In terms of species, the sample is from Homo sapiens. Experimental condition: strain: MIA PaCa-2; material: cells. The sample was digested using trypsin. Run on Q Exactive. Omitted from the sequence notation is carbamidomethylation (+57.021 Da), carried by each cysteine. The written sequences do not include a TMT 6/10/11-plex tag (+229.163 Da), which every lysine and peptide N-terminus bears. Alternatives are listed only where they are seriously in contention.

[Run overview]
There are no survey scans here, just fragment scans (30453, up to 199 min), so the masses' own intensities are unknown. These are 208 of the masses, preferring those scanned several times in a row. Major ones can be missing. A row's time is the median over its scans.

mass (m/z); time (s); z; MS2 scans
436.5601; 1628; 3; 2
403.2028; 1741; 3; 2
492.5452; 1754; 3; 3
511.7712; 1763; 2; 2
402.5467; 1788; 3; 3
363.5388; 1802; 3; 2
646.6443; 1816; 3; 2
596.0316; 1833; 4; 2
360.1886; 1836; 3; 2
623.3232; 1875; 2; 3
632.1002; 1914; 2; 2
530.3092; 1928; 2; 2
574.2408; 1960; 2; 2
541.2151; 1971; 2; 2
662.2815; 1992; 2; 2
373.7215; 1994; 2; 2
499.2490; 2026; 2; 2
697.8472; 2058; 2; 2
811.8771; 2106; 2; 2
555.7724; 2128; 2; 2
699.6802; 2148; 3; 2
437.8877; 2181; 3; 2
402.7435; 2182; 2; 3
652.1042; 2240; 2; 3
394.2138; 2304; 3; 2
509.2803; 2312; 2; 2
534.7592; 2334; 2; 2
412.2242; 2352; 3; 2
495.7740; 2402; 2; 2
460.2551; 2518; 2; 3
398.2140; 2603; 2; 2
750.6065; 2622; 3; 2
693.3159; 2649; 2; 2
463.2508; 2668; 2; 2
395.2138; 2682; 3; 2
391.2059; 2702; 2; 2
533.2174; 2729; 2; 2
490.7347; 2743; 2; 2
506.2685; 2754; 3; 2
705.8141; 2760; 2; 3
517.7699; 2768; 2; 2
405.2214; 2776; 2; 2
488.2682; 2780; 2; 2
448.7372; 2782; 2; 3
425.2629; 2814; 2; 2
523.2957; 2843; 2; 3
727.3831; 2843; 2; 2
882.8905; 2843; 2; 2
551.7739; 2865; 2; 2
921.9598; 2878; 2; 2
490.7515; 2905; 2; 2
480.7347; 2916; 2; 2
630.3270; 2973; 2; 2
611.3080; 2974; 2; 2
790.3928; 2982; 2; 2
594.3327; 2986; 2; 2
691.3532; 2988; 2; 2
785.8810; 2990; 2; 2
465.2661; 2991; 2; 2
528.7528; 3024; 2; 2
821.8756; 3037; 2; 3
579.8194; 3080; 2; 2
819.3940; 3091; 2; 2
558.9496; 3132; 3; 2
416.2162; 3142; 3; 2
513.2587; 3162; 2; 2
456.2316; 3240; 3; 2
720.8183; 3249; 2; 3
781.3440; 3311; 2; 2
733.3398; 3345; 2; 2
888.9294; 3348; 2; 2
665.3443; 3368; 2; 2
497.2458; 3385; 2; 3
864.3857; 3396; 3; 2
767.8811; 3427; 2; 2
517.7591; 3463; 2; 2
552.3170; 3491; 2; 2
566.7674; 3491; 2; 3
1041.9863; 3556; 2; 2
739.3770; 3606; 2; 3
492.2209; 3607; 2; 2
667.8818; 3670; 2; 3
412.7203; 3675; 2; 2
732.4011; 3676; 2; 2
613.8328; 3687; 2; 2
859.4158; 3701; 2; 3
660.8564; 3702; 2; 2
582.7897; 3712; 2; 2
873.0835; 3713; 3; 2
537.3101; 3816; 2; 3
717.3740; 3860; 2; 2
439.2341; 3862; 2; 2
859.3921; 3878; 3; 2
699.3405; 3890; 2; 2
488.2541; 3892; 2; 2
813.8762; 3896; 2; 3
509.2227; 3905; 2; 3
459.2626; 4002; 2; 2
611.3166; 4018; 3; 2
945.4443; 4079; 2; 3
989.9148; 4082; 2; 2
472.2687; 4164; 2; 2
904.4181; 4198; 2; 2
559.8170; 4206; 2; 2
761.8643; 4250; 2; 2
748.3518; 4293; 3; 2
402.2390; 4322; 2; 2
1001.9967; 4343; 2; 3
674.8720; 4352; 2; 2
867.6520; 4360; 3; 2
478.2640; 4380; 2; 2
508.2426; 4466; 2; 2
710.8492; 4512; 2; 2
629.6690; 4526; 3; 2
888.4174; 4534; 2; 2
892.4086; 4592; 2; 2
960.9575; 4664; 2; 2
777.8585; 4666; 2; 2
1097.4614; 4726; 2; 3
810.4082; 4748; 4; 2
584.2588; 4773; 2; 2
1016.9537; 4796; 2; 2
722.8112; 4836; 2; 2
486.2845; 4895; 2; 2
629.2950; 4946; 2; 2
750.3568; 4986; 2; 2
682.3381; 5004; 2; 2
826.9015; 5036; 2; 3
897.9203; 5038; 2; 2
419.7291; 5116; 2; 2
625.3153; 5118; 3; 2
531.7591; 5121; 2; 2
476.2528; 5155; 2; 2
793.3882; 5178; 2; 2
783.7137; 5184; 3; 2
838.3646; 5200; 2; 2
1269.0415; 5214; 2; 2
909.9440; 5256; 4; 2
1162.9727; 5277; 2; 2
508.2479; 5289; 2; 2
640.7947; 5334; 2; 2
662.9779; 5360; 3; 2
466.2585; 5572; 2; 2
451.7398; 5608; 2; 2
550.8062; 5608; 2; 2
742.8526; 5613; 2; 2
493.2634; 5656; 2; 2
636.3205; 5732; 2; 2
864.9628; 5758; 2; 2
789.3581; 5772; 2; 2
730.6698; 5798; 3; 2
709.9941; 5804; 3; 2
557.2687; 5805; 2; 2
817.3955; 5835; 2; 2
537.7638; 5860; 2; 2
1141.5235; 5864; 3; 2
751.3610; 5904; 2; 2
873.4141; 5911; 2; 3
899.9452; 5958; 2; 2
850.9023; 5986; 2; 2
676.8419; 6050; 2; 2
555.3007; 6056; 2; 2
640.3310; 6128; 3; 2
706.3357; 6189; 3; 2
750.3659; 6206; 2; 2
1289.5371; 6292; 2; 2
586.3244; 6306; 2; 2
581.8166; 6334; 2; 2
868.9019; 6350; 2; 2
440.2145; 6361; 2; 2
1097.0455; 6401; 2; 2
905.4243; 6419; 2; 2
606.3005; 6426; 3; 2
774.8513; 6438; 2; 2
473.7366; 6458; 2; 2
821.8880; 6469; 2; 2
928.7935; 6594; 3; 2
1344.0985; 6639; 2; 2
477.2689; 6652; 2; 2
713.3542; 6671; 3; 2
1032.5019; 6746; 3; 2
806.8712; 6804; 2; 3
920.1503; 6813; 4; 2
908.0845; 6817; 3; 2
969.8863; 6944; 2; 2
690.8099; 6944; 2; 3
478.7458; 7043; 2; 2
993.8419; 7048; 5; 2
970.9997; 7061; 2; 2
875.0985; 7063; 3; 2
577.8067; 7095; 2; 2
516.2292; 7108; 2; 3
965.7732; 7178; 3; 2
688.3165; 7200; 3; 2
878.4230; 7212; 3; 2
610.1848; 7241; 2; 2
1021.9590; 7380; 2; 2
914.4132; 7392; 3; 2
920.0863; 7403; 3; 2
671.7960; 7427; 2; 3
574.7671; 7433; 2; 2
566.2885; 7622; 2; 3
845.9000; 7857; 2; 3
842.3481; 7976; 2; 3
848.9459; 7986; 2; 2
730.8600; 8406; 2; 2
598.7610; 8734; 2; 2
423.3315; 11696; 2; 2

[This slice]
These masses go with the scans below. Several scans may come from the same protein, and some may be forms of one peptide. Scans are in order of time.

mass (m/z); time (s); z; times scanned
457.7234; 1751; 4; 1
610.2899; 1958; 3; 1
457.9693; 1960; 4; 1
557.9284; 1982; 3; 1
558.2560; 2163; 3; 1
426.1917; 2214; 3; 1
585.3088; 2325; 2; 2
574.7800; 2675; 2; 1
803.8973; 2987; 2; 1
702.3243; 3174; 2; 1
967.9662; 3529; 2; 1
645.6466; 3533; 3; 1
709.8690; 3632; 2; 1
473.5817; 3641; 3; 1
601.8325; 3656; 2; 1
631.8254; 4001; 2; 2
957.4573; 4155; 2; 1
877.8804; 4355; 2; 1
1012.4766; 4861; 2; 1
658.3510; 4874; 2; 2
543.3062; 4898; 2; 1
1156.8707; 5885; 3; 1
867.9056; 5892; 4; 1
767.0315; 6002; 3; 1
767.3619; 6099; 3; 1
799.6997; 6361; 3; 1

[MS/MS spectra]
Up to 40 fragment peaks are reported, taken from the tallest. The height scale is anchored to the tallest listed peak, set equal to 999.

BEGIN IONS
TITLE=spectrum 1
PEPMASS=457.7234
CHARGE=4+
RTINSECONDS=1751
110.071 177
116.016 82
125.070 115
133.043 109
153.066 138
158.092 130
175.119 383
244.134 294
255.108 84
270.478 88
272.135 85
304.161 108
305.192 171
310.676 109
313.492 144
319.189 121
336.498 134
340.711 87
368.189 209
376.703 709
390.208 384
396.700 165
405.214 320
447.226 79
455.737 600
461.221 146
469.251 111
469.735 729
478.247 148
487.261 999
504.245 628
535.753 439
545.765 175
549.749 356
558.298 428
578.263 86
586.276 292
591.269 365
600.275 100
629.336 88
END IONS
Annotated peaks: y1 175.119; y3 390.208; y4 487.261; y4++ 244.134; y5 558.298; y6 629.336; b3++ 319.189; b4++ 376.703; b5++ 405.214; b5+++ 270.478; b6++ 469.735; b6+++ 313.492; b7++ 549.749; b8++ 600.275; y1-NH3 158.092; y2-NH3 272.135; y4-H2O 469.251; b3-NH3++ 310.676; b4-NH3++ 368.189; b5-NH3++ 396.700; b6-NH3++ 461.221; b8-H2O++ 591.269; imm(H) 110.071; imm(C(cam)) 133.043
Peptide: RNHDGECTAAPTNR, 99%
Source protein: Nuclear pore complex protein Nup160 (NUP160, Q12769)

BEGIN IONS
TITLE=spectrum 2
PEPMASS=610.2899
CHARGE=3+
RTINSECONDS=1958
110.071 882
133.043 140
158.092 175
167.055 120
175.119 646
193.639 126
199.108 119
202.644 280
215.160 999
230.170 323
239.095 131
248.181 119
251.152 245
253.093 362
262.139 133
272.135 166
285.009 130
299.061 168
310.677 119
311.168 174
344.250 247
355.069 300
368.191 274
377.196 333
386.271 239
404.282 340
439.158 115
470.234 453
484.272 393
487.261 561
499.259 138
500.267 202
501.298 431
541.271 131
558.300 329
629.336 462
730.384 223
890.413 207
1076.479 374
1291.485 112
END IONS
Relative to scan 1, this peptide measures about 0.98 Da heavier. Shared peaks include that scan's y1, y4, y5 and y6. Shifted by that mass, divided by the ion's charge: scan 1's b4++ to 377.196.
Annotated peaks: y1 175.119; y4 487.261; y5 558.300; y6 629.336; y7 730.384; y8 890.413; y10 1076.479; b1 386.271; b1++ 193.639; b2 501.298; b2++ 251.152; b4++ 377.196; y1-NH3 158.092; y2-NH3 272.135; y5-NH3 541.271; b2-NH3 484.272; b3-H2O++ 310.677; b3-NH3++ 311.168; b4-H2O++ 368.191; PT internal 199.108; N(+0.98)H internal 253.093; HDGE internal 439.158; imm(H) 110.071; imm(C(cam)) 133.043; whole tag 230.170
Peptide: RN(+0.98)HDGECTAAPTNR, 99%
Source protein: Nuclear pore complex protein Nup160 (NUP160, Q12769)

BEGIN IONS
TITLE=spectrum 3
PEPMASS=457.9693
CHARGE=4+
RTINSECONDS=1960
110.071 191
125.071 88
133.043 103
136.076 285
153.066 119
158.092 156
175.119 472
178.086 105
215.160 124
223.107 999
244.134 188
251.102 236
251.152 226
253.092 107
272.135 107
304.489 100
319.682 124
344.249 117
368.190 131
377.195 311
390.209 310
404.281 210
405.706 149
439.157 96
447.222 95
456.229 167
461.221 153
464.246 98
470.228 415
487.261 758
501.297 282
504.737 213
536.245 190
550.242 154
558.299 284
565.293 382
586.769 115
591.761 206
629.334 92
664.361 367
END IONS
The same neutral mass as scan 2, at another charge and at about the same time. Recurring here: scan 2's b2, b2++, b4++, y1, y4, y5 and y6.
Annotated peaks: y1 175.119; y3 390.209; y4 487.261; y4++ 244.134; y5 558.299; y6 629.334; b2 501.297; b2++ 251.152; b3++ 319.682; b4++ 377.195; b5++ 405.706; b6++ 470.228; b7++ 550.242; y1-NH3 158.092; y2-NH3 272.135; b4-H2O++ 368.190; b6-H2O++ 461.221; b8-H2O++ 591.761; N(+0.98)H internal 253.092; HDGE internal 439.157; imm(H) 110.071; imm(C(cam)) 133.043
Peptide: RN(+0.98)HDGECTAAPTNR, 99%
Source protein: Nuclear pore complex protein Nup160 (NUP160, Q12769)

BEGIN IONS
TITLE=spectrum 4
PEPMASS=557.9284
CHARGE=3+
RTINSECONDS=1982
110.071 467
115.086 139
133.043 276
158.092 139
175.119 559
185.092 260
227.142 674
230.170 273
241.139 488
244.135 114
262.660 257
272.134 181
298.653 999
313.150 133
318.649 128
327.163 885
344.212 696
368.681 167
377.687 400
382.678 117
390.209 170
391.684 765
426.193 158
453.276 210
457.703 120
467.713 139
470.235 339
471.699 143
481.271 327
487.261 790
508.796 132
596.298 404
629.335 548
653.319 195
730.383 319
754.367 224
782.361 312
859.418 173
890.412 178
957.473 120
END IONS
Compared with scan 1, this peptide measures about 156.10 Da lighter. The peaks in common include that scan's y1, y3, y4, y4++ and y6. Moved by the same mass, divided by the ion's charge: scan 1's b3++ to 241.139 (b2++ here), b4++ to 298.653 (b3++ here), b5++ to 327.163 (b4++ here), b6++ to 391.684 (b5++ here), b7++ to 471.699 (b6++ here).
Annotated peaks: y1 175.119; y3 390.209; y4 487.261; y4++ 244.135; y6 629.335; y7 730.383; y8 890.412; b1 344.212; b2 481.271; b2++ 241.139; b3 596.298; b3++ 298.653; b4 653.319; b4++ 327.163; b5 782.361; b5++ 391.684; b6++ 471.699; y1-NH3 158.092; y2-NH3 272.134; y4-NH3 470.235; b4-NH3++ 318.649; b5-H2O++ 382.678; a2 453.276; a5 754.367; PTN internal 313.150; imm(H) 110.071; imm(C(cam)) 133.043; whole tag 230.170
Peptide: NHDGECTAAPTNR, 99%
Source protein: Nuclear pore complex protein Nup160 (NUP160, Q12769)

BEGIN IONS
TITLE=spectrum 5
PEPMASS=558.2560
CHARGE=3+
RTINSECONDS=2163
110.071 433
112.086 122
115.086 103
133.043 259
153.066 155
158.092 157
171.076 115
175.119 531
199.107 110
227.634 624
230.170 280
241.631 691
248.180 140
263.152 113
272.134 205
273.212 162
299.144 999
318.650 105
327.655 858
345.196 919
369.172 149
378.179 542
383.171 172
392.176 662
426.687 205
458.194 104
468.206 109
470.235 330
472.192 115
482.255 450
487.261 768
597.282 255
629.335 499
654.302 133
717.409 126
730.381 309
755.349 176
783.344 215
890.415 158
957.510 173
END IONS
Relative to scan 4, this peptide measures about 0.98 Da heavier. Recurring here: that scan's y1, y4, y6, y7 and y8. Shifted by that mass, divided by the ion's charge: scan 4's b1 to 345.196, b2 to 482.255, b2++ to 241.631, b3 to 597.282, b3++ to 299.144.
Annotated peaks: y1 175.119; y4 487.261; y6 629.335; y7 730.381; y8 890.415; b1 345.196; b2 482.255; b2++ 241.631; b3 597.282; b3++ 299.144; b4 654.302; b4++ 327.655; b5 783.344; b5++ 392.176; b6++ 472.192; y1-NH3 158.092; y2-NH3 272.134; y4-NH3 470.235; b4-H2O++ 318.650; b5-H2O++ 383.171; a5 755.349; PT internal 199.107; imm(H) 110.071; imm(R-NH3) 112.086; imm(C(cam)) 133.043; whole tag 230.170
Peptide: N(+0.98)HDGECTAAPTNR, 99%
Source protein: Nuclear pore complex protein Nup160 (NUP160, Q12769)

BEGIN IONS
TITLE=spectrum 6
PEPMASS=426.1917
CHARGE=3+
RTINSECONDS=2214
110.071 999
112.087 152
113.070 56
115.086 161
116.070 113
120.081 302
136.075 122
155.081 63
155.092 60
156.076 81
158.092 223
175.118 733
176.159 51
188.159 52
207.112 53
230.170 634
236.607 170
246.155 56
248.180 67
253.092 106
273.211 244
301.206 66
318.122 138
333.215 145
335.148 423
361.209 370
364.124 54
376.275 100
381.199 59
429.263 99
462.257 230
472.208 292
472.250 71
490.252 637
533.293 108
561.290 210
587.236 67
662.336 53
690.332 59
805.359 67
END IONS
Annotated peaks: y1 175.118; y2 335.148; y3 472.208; y3++ 236.607; y4 587.236; b1 361.209; b2 490.252; b3 561.290; b4 690.332; b5 805.359; y1-NH3 158.092; y2-NH3 318.122; a1 333.215; a2 462.257; a3 533.293; a4 662.336; DH internal 253.092; imm(H) 110.071; imm(R-NH3) 112.087; whole tag 230.170
Peptide: MEAEDHCR, 99%
Source protein: Coiled-coil domain-containing protein 106 (CCDC106, Q9BWC9)

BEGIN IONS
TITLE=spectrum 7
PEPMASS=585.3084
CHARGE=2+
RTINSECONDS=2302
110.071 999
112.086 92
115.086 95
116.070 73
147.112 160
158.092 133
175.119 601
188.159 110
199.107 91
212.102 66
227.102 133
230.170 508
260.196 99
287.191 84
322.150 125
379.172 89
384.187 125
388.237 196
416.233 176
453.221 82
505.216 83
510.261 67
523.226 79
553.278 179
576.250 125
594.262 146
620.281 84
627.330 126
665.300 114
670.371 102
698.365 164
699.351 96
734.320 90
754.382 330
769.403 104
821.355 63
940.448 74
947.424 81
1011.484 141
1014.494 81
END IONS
Annotated peaks: y1 175.119; y8 754.382; b1 287.191; b2 416.233; b5 627.330; b6 698.365; b7 769.403; y1-NH3 158.092; y3-NH3 384.187; a2 388.237; a6 670.371; PGG internal 212.102; imm(R-NH3) 112.086; whole tag 230.170
Peptide: GEPGGAAPER, 99%
Source protein: NAD-dependent protein deacetylase sirtuin-1 (SIRT1, Q96EB6)

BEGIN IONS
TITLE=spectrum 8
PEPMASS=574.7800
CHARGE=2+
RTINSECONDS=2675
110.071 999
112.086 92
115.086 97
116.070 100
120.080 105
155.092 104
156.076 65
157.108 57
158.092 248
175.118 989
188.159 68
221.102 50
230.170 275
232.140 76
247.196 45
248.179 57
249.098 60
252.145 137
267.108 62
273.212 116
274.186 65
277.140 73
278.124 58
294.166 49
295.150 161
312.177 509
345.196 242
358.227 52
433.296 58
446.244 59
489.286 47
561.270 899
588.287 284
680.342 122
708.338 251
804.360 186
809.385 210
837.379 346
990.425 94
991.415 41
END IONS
Annotated peaks: y1 175.118; y2 312.177; y4 588.287; y6 804.360; b1 345.196; b2 446.244; b3 561.270; b4 708.338; b5 837.379; y1-H2O 157.108; y1-NH3 158.092; y2-H2O 294.166; y2-NH3 295.150; a4 680.342; a5 809.385; EH-H2O internal 249.098; EH internal 267.108; imm(H) 110.071; imm(R-NH3) 112.086; imm(F) 120.080; whole tag 230.170
Peptide: DTDFEHR, 99%
Source protein: ATP-dependent 6-phosphofructokinase, liver type (PFKL, P17858)

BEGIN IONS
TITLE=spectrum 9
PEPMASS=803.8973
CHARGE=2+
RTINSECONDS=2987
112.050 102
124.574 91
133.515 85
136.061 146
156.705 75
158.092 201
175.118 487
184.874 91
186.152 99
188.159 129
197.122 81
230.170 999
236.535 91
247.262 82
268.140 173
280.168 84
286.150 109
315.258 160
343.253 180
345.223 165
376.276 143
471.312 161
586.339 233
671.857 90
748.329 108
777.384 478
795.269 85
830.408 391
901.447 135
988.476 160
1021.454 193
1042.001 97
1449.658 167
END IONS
Annotated peaks: y1 175.118; y7 777.384; y9 1021.454; b1 343.253; b2 471.312; b3 586.339; b5 830.408; b6 901.447; b7 988.476; y1-NH3 158.092; y2-NH3 286.150; a1 315.258; whole tag 230.170
Peptide: LQDEDASSTQQR, 99%
Source protein: R3H domain-containing protein 1 (R3HDM1, Q15032)

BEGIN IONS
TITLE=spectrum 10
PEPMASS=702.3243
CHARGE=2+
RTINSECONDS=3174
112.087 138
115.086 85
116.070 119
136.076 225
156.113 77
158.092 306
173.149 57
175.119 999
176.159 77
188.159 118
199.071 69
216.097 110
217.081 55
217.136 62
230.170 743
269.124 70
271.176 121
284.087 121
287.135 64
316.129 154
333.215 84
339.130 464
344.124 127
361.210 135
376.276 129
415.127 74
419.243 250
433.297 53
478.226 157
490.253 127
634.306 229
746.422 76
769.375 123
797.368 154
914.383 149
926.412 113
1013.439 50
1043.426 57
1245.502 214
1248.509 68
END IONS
Annotated peaks: y1 175.119; y4 478.226; y8 914.383; y9 1043.426; b1 361.210; b2 490.253; b4 634.306; b5 797.368; b6 926.412; b7 1013.439; y1-NH3 158.092; y2-NH3 287.135; a1 333.215; a5 769.375; ES-H2O internal 199.071; ES internal 217.081; imm(R-NH3) 112.087; imm(Y) 136.076; whole tag 230.170
Peptide: MESGYESSER, 90%
Source protein: Ubiquitin carboxyl-terminal hydrolase 54 (USP54, Q70EL1)

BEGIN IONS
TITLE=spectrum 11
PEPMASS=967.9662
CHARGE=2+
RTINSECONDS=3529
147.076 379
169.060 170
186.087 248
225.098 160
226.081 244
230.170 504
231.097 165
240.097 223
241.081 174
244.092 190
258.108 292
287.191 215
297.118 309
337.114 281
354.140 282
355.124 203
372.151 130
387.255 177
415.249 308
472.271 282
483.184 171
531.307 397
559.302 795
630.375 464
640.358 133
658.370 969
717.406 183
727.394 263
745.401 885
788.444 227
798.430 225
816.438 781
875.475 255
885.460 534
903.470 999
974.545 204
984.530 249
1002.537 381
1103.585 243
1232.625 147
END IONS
Annotated peaks: y1 147.076; b1 287.191; b2 415.249; b3 472.271; b4 559.302; b5 658.370; b6 745.401; b7 816.438; b8 903.470; b9 1002.537; b10 1103.585; b11 1232.625; y2-H2O 258.108; y3-H2O 372.151; b5-H2O 640.358; b6-H2O 727.394; b7-H2O 798.430; b8-H2O 885.460; b9-H2O 984.530; a2 387.255; a4 531.307; a5 630.375; a6 717.406; a7 788.444; a8 875.475; a9 974.545; QG internal 186.087; NE-H2O internal 226.081; TE internal 231.097; NE internal 244.092; whole tag 230.170
Peptide: GQGSVSASVTEGQQNEQ, 99%
Source protein: Protein SEC13 homolog (SEC13, P55735)

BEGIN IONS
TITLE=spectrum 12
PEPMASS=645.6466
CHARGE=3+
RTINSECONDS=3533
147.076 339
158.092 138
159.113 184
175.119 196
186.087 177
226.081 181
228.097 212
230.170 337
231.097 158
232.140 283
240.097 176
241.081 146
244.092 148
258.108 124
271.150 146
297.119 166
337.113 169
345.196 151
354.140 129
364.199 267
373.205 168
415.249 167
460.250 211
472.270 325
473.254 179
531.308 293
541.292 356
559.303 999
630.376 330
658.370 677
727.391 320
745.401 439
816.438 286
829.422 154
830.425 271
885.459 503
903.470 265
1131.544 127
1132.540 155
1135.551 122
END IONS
The same neutral mass as scan 11, in a different charge state and at about the same time. The peaks in common include that scan's b2, b3, b4, b5, b6, b7, b8 and y1.
Annotated peaks: y1 147.076; b2 415.249; b3 472.270; b4 559.303; b5 658.370; b6 745.401; b7 816.438; b8 903.470; y2-H2O 258.108; b4-H2O 541.292; b6-H2O 727.391; b8-H2O 885.459; a4 531.308; a5 630.376; QG-CO internal 158.092; QG internal 186.087; NE-H2O internal 226.081; TE internal 231.097; NE internal 244.092; whole tag 230.170
Peptide: GQGSVSASVTEGQQNEQ, 99%
Source protein: Protein SEC13 homolog (SEC13, P55735)

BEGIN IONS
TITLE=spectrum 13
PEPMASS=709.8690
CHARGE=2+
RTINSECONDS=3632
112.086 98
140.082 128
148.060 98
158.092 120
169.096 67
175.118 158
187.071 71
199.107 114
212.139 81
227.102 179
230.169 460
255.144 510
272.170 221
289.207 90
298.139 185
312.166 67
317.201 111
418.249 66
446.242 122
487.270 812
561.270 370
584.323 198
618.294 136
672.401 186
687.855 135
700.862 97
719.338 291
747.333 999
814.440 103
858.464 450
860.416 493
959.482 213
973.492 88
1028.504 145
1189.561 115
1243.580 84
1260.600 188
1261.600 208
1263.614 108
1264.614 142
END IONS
Annotated peaks: y1 175.118; y2 272.170; y6 672.401; y8 858.464; y9 973.492; b1 317.201; b2 446.242; b3 561.270; b4 618.294; b5 747.333; b6 860.416; b7 959.482; y1-NH3 158.092; y2-NH3 255.144; b8-H2O 1028.504; a1 289.207; a2 418.249; a5 719.338; precursor-H2O++ 700.862; GE internal 187.071; TP internal 199.107; imm(R-NH3) 112.086; whole tag 230.169
Peptide: SEDGEIVSTPR, 99%
Source protein: Nuclear pore complex protein Nup160 (NUP160, Q12769)

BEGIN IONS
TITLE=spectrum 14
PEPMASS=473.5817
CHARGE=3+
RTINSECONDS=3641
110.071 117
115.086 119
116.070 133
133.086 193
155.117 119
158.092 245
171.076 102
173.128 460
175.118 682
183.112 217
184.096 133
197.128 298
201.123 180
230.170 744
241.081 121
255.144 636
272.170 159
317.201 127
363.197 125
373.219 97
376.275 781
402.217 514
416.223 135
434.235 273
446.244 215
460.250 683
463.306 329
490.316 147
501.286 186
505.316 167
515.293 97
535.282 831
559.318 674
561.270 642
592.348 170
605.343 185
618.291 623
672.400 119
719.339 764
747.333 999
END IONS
The same neutral mass as scan 13, in a different charge state and at about the same time. The peaks in common include scan 13's b1, b2, b3, b4, b5, y1, y2 and y6.
Annotated peaks: y1 175.118; y2 272.170; y3 373.219; y4 460.250; y5 559.318; y6 672.400; b1 317.201; b2 446.244; b3 561.270; b4 618.291; b5 747.333; y1-NH3 158.092; y2-NH3 255.144; a5 719.339; whole tag 230.170
Peptide: SEDGEIVSTPR, 99%
Source protein: Nuclear pore complex protein Nup160 (NUP160, Q12769)

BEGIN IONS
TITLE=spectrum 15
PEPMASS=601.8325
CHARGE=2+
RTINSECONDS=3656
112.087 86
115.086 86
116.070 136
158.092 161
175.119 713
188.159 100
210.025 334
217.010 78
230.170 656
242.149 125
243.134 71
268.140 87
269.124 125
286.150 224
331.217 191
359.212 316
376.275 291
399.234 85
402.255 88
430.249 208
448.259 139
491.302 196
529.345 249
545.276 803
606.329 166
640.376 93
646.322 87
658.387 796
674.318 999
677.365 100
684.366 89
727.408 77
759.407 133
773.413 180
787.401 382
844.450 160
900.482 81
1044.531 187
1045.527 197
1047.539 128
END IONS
Annotated peaks: y1 175.119; y4 529.345; y5 658.387; y6 773.413; y7 844.450; b1 359.212; b2 430.249; b3 545.276; b4 674.318; b5 787.401; b6 900.482; y1-NH3 158.092; y2-NH3 286.150; y3-NH3 399.234; y5-H2O 640.376; a1 331.217; a2 402.255; a4 646.322; a5 759.407; LQ internal 242.149; EI internal 243.134; imm(R-NH3) 112.087; whole tag 230.170
Peptide: EAN(+0.98)EILQR, 99%
Source protein: Inosine-5'-monophosphate dehydrogenase 2 (IMPDH2, P12268) (or a close relative)

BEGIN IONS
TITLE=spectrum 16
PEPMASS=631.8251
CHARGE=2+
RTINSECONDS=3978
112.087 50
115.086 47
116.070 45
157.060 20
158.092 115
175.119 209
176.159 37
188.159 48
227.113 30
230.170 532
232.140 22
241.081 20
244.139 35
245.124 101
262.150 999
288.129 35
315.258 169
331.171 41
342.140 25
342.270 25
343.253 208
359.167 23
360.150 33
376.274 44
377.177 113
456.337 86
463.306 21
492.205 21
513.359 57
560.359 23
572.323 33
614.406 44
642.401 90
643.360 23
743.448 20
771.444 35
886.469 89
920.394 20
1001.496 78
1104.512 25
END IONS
Annotated peaks: y1 175.119; y2 262.150; y3 377.177; y4 492.205; y8 920.394; b1 343.253; b2 456.337; b3 513.359; b4 642.401; b5 771.444; b6 886.469; b7 1001.496; y1-NH3 158.092; y2-H2O 244.139; y2-NH3 245.124; y3-H2O 359.167; y3-NH3 360.150; a1 315.258; a4 614.406; a5 743.448; imm(R-NH3) 112.087; whole tag 230.170
Peptide: ILGEEDN(+0.98)SR, 99%
Source protein: Serpin B8 (SERPINB8, P50452)

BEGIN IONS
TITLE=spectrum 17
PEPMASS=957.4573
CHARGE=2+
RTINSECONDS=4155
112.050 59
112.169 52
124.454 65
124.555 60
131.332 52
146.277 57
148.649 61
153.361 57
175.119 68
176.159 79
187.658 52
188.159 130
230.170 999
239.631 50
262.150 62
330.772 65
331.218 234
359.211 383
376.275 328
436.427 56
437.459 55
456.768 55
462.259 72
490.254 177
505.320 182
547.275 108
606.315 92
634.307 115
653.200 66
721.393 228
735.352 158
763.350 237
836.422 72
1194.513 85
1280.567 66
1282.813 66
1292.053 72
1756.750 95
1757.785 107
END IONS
Annotated peaks: y1 376.275; y2 505.320; y4 721.393; y5 836.422; b1 359.211; b2 490.254; b3 547.275; b4 634.307; b5 763.350; a1 331.218; a2 462.259; a4 606.315; a5 735.352; whole tag 230.170
Peptide: EMGSEVSEDSEEK, 99%
Source protein: GRIP and coiled-coil domain-containing protein 2 (GCC2, Q8IWJ2)

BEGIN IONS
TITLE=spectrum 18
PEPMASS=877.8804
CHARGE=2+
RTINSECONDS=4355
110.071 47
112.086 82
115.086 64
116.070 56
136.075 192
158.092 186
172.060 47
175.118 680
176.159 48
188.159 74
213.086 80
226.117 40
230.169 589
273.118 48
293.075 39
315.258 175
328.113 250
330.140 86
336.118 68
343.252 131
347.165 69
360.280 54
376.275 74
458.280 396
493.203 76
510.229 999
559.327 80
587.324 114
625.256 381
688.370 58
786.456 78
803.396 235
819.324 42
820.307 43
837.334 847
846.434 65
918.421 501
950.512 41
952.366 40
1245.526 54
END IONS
Annotated peaks: y1 175.118; y3 347.165; y4 510.229; y5 625.256; y7 837.334; y8 952.366; b1 343.252; b2 458.280; b3 587.324; b4 688.370; b5 803.396; b6 918.421; b9 1245.526; y1-NH3 158.092; y2-NH3 273.118; y3-NH3 330.140; y4-NH3 493.203; y7-H2O 819.324; y7-NH3 820.307; a1 315.258; a3 559.327; DP internal 213.086; DDP internal 328.113; DYG internal 336.118; imm(R-NH3) 112.086; imm(Y) 136.075; whole tag 230.169
Peptide: LDETDDPDDYGDR, 99%
Source protein: Calpain-1 catalytic subunit (CAPN1, P07384)

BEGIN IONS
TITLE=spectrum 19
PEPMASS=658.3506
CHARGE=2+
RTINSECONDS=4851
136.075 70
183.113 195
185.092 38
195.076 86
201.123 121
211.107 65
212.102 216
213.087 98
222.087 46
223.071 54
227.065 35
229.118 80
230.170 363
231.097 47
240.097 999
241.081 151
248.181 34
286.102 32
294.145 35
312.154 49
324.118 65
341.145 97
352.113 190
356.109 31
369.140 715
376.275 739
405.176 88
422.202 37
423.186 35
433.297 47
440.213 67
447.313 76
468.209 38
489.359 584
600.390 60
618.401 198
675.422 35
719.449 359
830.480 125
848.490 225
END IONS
Annotated peaks: no ion series assigned
Peptide: unidentified

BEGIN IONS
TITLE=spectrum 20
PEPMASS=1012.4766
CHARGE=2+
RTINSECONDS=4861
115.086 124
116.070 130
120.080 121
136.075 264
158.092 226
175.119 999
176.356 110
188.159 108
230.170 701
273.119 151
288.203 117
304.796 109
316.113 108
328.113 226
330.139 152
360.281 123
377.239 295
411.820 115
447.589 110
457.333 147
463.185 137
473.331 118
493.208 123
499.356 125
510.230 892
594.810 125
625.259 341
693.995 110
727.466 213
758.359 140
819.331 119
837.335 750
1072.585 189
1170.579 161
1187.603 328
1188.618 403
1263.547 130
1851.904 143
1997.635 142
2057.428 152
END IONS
Compared with scan 18, the neutral mass is about 269.19 Da heavier. The peaks in common include scan 18's y1, y4, y5 and y7. Moved by the same mass: that scan's b2 to 727.466 (b4 here), b5 to 1072.585 (b7 here), b6 to 1187.603 (b8 here).
Annotated peaks: y1 175.119; y4 510.230; y5 625.259; y7 837.335; b2 499.356; b4 727.466; b7 1072.585; b8 1187.603; y1-NH3 158.092; y2-NH3 273.119; y3-NH3 330.139; y4-NH3 493.208; y7-H2O 819.331; b8-NH3 1170.579; DDP internal 328.113; imm(Y) 136.075; whole tag 230.170
Peptide: IRLDETDDPDDYGDR, 99%
Source protein: Calpain-1 catalytic subunit (CAPN1, P07384)

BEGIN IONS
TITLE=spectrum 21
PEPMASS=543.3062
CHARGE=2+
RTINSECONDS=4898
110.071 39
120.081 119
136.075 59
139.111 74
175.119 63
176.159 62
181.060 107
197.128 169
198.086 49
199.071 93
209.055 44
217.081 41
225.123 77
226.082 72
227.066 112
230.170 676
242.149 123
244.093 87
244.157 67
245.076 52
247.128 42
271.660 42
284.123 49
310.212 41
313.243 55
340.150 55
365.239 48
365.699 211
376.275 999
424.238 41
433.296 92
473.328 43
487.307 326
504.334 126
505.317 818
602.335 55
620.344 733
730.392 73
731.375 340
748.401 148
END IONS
Annotated peaks: no ion series assigned
Peptide: unidentified

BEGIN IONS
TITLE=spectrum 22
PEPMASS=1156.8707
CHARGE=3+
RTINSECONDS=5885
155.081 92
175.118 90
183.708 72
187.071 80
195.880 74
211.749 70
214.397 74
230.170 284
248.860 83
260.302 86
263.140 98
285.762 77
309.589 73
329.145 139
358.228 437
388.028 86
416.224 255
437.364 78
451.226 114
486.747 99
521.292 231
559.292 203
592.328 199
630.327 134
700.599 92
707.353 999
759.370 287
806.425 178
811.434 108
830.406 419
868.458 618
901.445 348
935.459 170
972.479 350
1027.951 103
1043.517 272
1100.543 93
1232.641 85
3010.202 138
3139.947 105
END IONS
Annotated peaks: y1 175.118; y4 416.224; y8 811.434; y9 868.458; b3 559.292; b4 630.327; b5 759.370; b6 830.406; b7 901.445; b8 972.479; b9 1043.517; b10 1100.543; GP internal 155.081; GE internal 187.071; QEA internal 329.145; whole tag 230.170
Peptide: EAEAEAAAAGGEQEAQATAAAGEGDN(+0.98)GPGLQGPSR, 85%; something unlisted, 15%
Source protein: NAD-dependent protein deacetylase sirtuin-1 (SIRT1, Q96EB6)

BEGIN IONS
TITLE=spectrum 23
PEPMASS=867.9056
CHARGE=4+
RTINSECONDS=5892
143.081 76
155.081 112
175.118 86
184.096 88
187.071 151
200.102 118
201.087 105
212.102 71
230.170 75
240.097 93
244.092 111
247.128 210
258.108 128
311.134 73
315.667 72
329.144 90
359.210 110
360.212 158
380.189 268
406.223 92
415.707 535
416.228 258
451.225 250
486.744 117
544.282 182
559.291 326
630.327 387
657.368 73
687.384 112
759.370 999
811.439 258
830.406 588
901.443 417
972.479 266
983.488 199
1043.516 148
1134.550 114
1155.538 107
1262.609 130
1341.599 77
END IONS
The same neutral mass as scan 22, in a different charge state and at about the same time. Recurring here: scan 22's b5, b6, b7, b8, b9, y1, y4 and y8.
Annotated peaks: y1 175.118; y4 416.228; y5 544.282; y6 657.368; y8 811.439; y8++ 406.223; y10 983.488; y12 1155.538; y14 1341.599; b1 359.210; b3 559.291; b4 630.327; b5 759.370; b6 830.406; b7 901.443; b8 972.479; b9 1043.516; y4-NH3++ 200.102; AA internal 143.081; GP internal 155.081; GE internal 187.071; AE internal 201.087; GPG internal 212.102; EQ-H2O internal 240.097; GGE internal 244.092; EQ internal 258.108; QEA-H2O internal 311.134; QEA internal 329.144; whole tag 230.170
Peptide: EAEAEAAAAGGEQEAQATAAAGEGDN(+0.98)GPGLQGPSR, 85%; something unlisted, 15%
Source protein: NAD-dependent protein deacetylase sirtuin-1 (SIRT1, Q96EB6)

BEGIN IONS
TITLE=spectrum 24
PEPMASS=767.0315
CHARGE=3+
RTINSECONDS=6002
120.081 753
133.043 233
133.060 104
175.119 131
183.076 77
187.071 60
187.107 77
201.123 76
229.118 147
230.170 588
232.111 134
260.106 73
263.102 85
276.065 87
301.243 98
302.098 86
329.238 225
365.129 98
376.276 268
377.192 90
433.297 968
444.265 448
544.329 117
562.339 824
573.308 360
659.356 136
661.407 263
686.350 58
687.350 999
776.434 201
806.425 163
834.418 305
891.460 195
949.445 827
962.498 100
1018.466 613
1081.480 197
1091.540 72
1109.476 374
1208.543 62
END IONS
Annotated peaks: y1 376.276; y2 433.297; y3 562.339; y4 661.407; y5 776.434; y6 891.460; y7 962.498; y8 1091.540; b1 329.238; b2 444.265; b3 573.308; b4 687.350; b5 834.418; b6 949.445; b7 1109.476; b8 1208.543; y3-H2O 544.329; a1 301.243; a4 659.356; a5 806.425; a7 1081.480; AD internal 187.071; VE-CO internal 201.123; VE internal 229.118; CV-CO internal 232.111; CV internal 260.106; FD internal 263.102; DC internal 276.065; ADD internal 302.098; imm(F) 120.081; imm(C(cam)) 133.043; whole tag 230.170
Peptide: VDENFDCVEADDVEGK, 99%
Source protein: Histone acetyltransferase type B catalytic subunit (HAT1, O14929)

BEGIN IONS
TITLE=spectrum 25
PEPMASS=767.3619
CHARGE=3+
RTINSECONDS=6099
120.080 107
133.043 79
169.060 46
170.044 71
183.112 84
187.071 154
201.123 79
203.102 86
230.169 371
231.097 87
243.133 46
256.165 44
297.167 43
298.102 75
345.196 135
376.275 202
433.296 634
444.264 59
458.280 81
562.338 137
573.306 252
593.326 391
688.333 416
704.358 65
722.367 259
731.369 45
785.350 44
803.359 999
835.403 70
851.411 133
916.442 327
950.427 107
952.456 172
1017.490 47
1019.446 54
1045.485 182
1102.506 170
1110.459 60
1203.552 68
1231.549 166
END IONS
Compared with scan 24, the neutral mass is about 0.99 Da heavier. The peaks in common include scan 24's b2, b3, y1, y2 and y3. Shifted by that mass: scan 24's b4 to 688.333, b5 to 835.403, b6 to 950.427, b7 to 1110.459.
Annotated peaks: y1 376.275; y2 433.296; y3 562.338; b2 444.264; b3 573.306; b4 688.333; b5 835.403; b6 950.427; b7 1110.459; imm(F) 120.080; imm(C(cam)) 133.043; whole tag 230.169
Peptide: VDEN(+0.98)FDCVEADDVEGK, 98%
Source protein: Histone acetyltransferase type B catalytic subunit (HAT1, O14929)

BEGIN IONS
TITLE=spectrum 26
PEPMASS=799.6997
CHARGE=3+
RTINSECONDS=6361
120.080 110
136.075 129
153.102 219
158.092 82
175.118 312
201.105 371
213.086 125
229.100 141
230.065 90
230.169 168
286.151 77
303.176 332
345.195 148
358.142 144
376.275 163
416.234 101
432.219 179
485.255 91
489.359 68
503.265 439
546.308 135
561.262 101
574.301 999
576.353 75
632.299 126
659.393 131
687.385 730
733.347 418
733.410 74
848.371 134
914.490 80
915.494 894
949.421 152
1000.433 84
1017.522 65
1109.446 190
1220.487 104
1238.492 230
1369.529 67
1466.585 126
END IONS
Annotated peaks: y1 175.118; y2 303.176; y3 432.219; y4 561.262; y5 632.299; y6 733.347; y7 848.371; y8 949.421; y9 1109.446; y10 1238.492; b1 345.195; b2 416.234; b3 503.265; b4 574.301; b5 687.385; b7 915.494; y1-NH3 158.092; y2-NH3 286.151; y10-H2O 1220.487; b3-H2O 485.255; a4 546.308; a5 659.393; DP internal 213.086; whole tag 230.169
Peptide: DASALLDPM(+15.99)ECTDTAEEQR, 99%
Source protein: Mini-chromosome maintenance complex-binding protein (MCMBP, Q9BTE3)

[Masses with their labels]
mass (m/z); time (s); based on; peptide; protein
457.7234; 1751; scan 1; RNHDGECTAAPTNR; NUP160
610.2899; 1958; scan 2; RN(+0.98)HDGECTAAPTNR; NUP160
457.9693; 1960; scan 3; RN(+0.98)HDGECTAAPTNR; NUP160
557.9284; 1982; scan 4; NHDGECTAAPTNR; NUP160
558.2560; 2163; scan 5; N(+0.98)HDGECTAAPTNR; NUP160
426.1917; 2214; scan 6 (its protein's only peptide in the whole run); MEAEDHCR; CCDC106 (rests on one peptide)
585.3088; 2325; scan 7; GEPGGAAPER; SIRT1
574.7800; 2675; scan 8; DTDFEHR; PFKL
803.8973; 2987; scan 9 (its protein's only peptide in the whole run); LQDEDASSTQQR; R3HDM1 (rests on one peptide)
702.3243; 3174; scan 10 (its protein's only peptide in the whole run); MESGYESSER; USP54 (rests on one peptide)
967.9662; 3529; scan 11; GQGSVSASVTEGQQNEQ; SEC13
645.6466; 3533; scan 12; GQGSVSASVTEGQQNEQ; SEC13
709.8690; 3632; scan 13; SEDGEIVSTPR; NUP160
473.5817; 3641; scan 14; SEDGEIVSTPR; NUP160
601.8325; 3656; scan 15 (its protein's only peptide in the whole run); EAN(+0.98)EILQR; IMPDH2 (or a close relative) (rests on one peptide)
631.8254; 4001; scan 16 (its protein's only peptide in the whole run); ILGEEDN(+0.98)SR; SERPINB8 (rests on one peptide)
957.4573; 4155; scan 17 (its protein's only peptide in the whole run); EMGSEVSEDSEEK; GCC2 (rests on one peptide)
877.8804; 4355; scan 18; LDETDDPDDYGDR; CAPN1
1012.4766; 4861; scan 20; IRLDETDDPDDYGDR; CAPN1
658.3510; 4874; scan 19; not assigned; -
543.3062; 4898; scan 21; not assigned; -
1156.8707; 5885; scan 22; EAEAEAAAAGGEQEAQATAAAGEGDN(+0.98)GPGLQGPSR; SIRT1
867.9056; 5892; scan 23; EAEAEAAAAGGEQEAQATAAAGEGDN(+0.98)GPGLQGPSR; SIRT1
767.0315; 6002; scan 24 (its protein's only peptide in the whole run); VDENFDCVEADDVEGK; HAT1 (rests on one peptide)
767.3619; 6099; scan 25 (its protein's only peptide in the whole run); VDEN(+0.98)FDCVEADDVEGK; HAT1 (rests on one peptide)
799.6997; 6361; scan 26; DASALLDPM(+15.99)ECTDTAEEQR; MCMBP

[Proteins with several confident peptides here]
- Scans 1, 2, 3, 4, 5, 13 and 14: 3 peptides of Nuclear pore complex protein Nup160 (NUP160, Q12769). These scans cover residues 949-959 and 1160-1173 of its 1436 residues.
- Scans 7, 22 and 23: 2 peptides of NAD-dependent protein deacetylase sirtuin-1 (SIRT1, Q96EB6). These scans cover residues 49-58 and 78-112 of its 747 residues.
- Scans 18 and 20: 2 peptides of Calpain-1 catalytic subunit (CAPN1, P07384). These scans cover residues 399-413 of its 714 residues.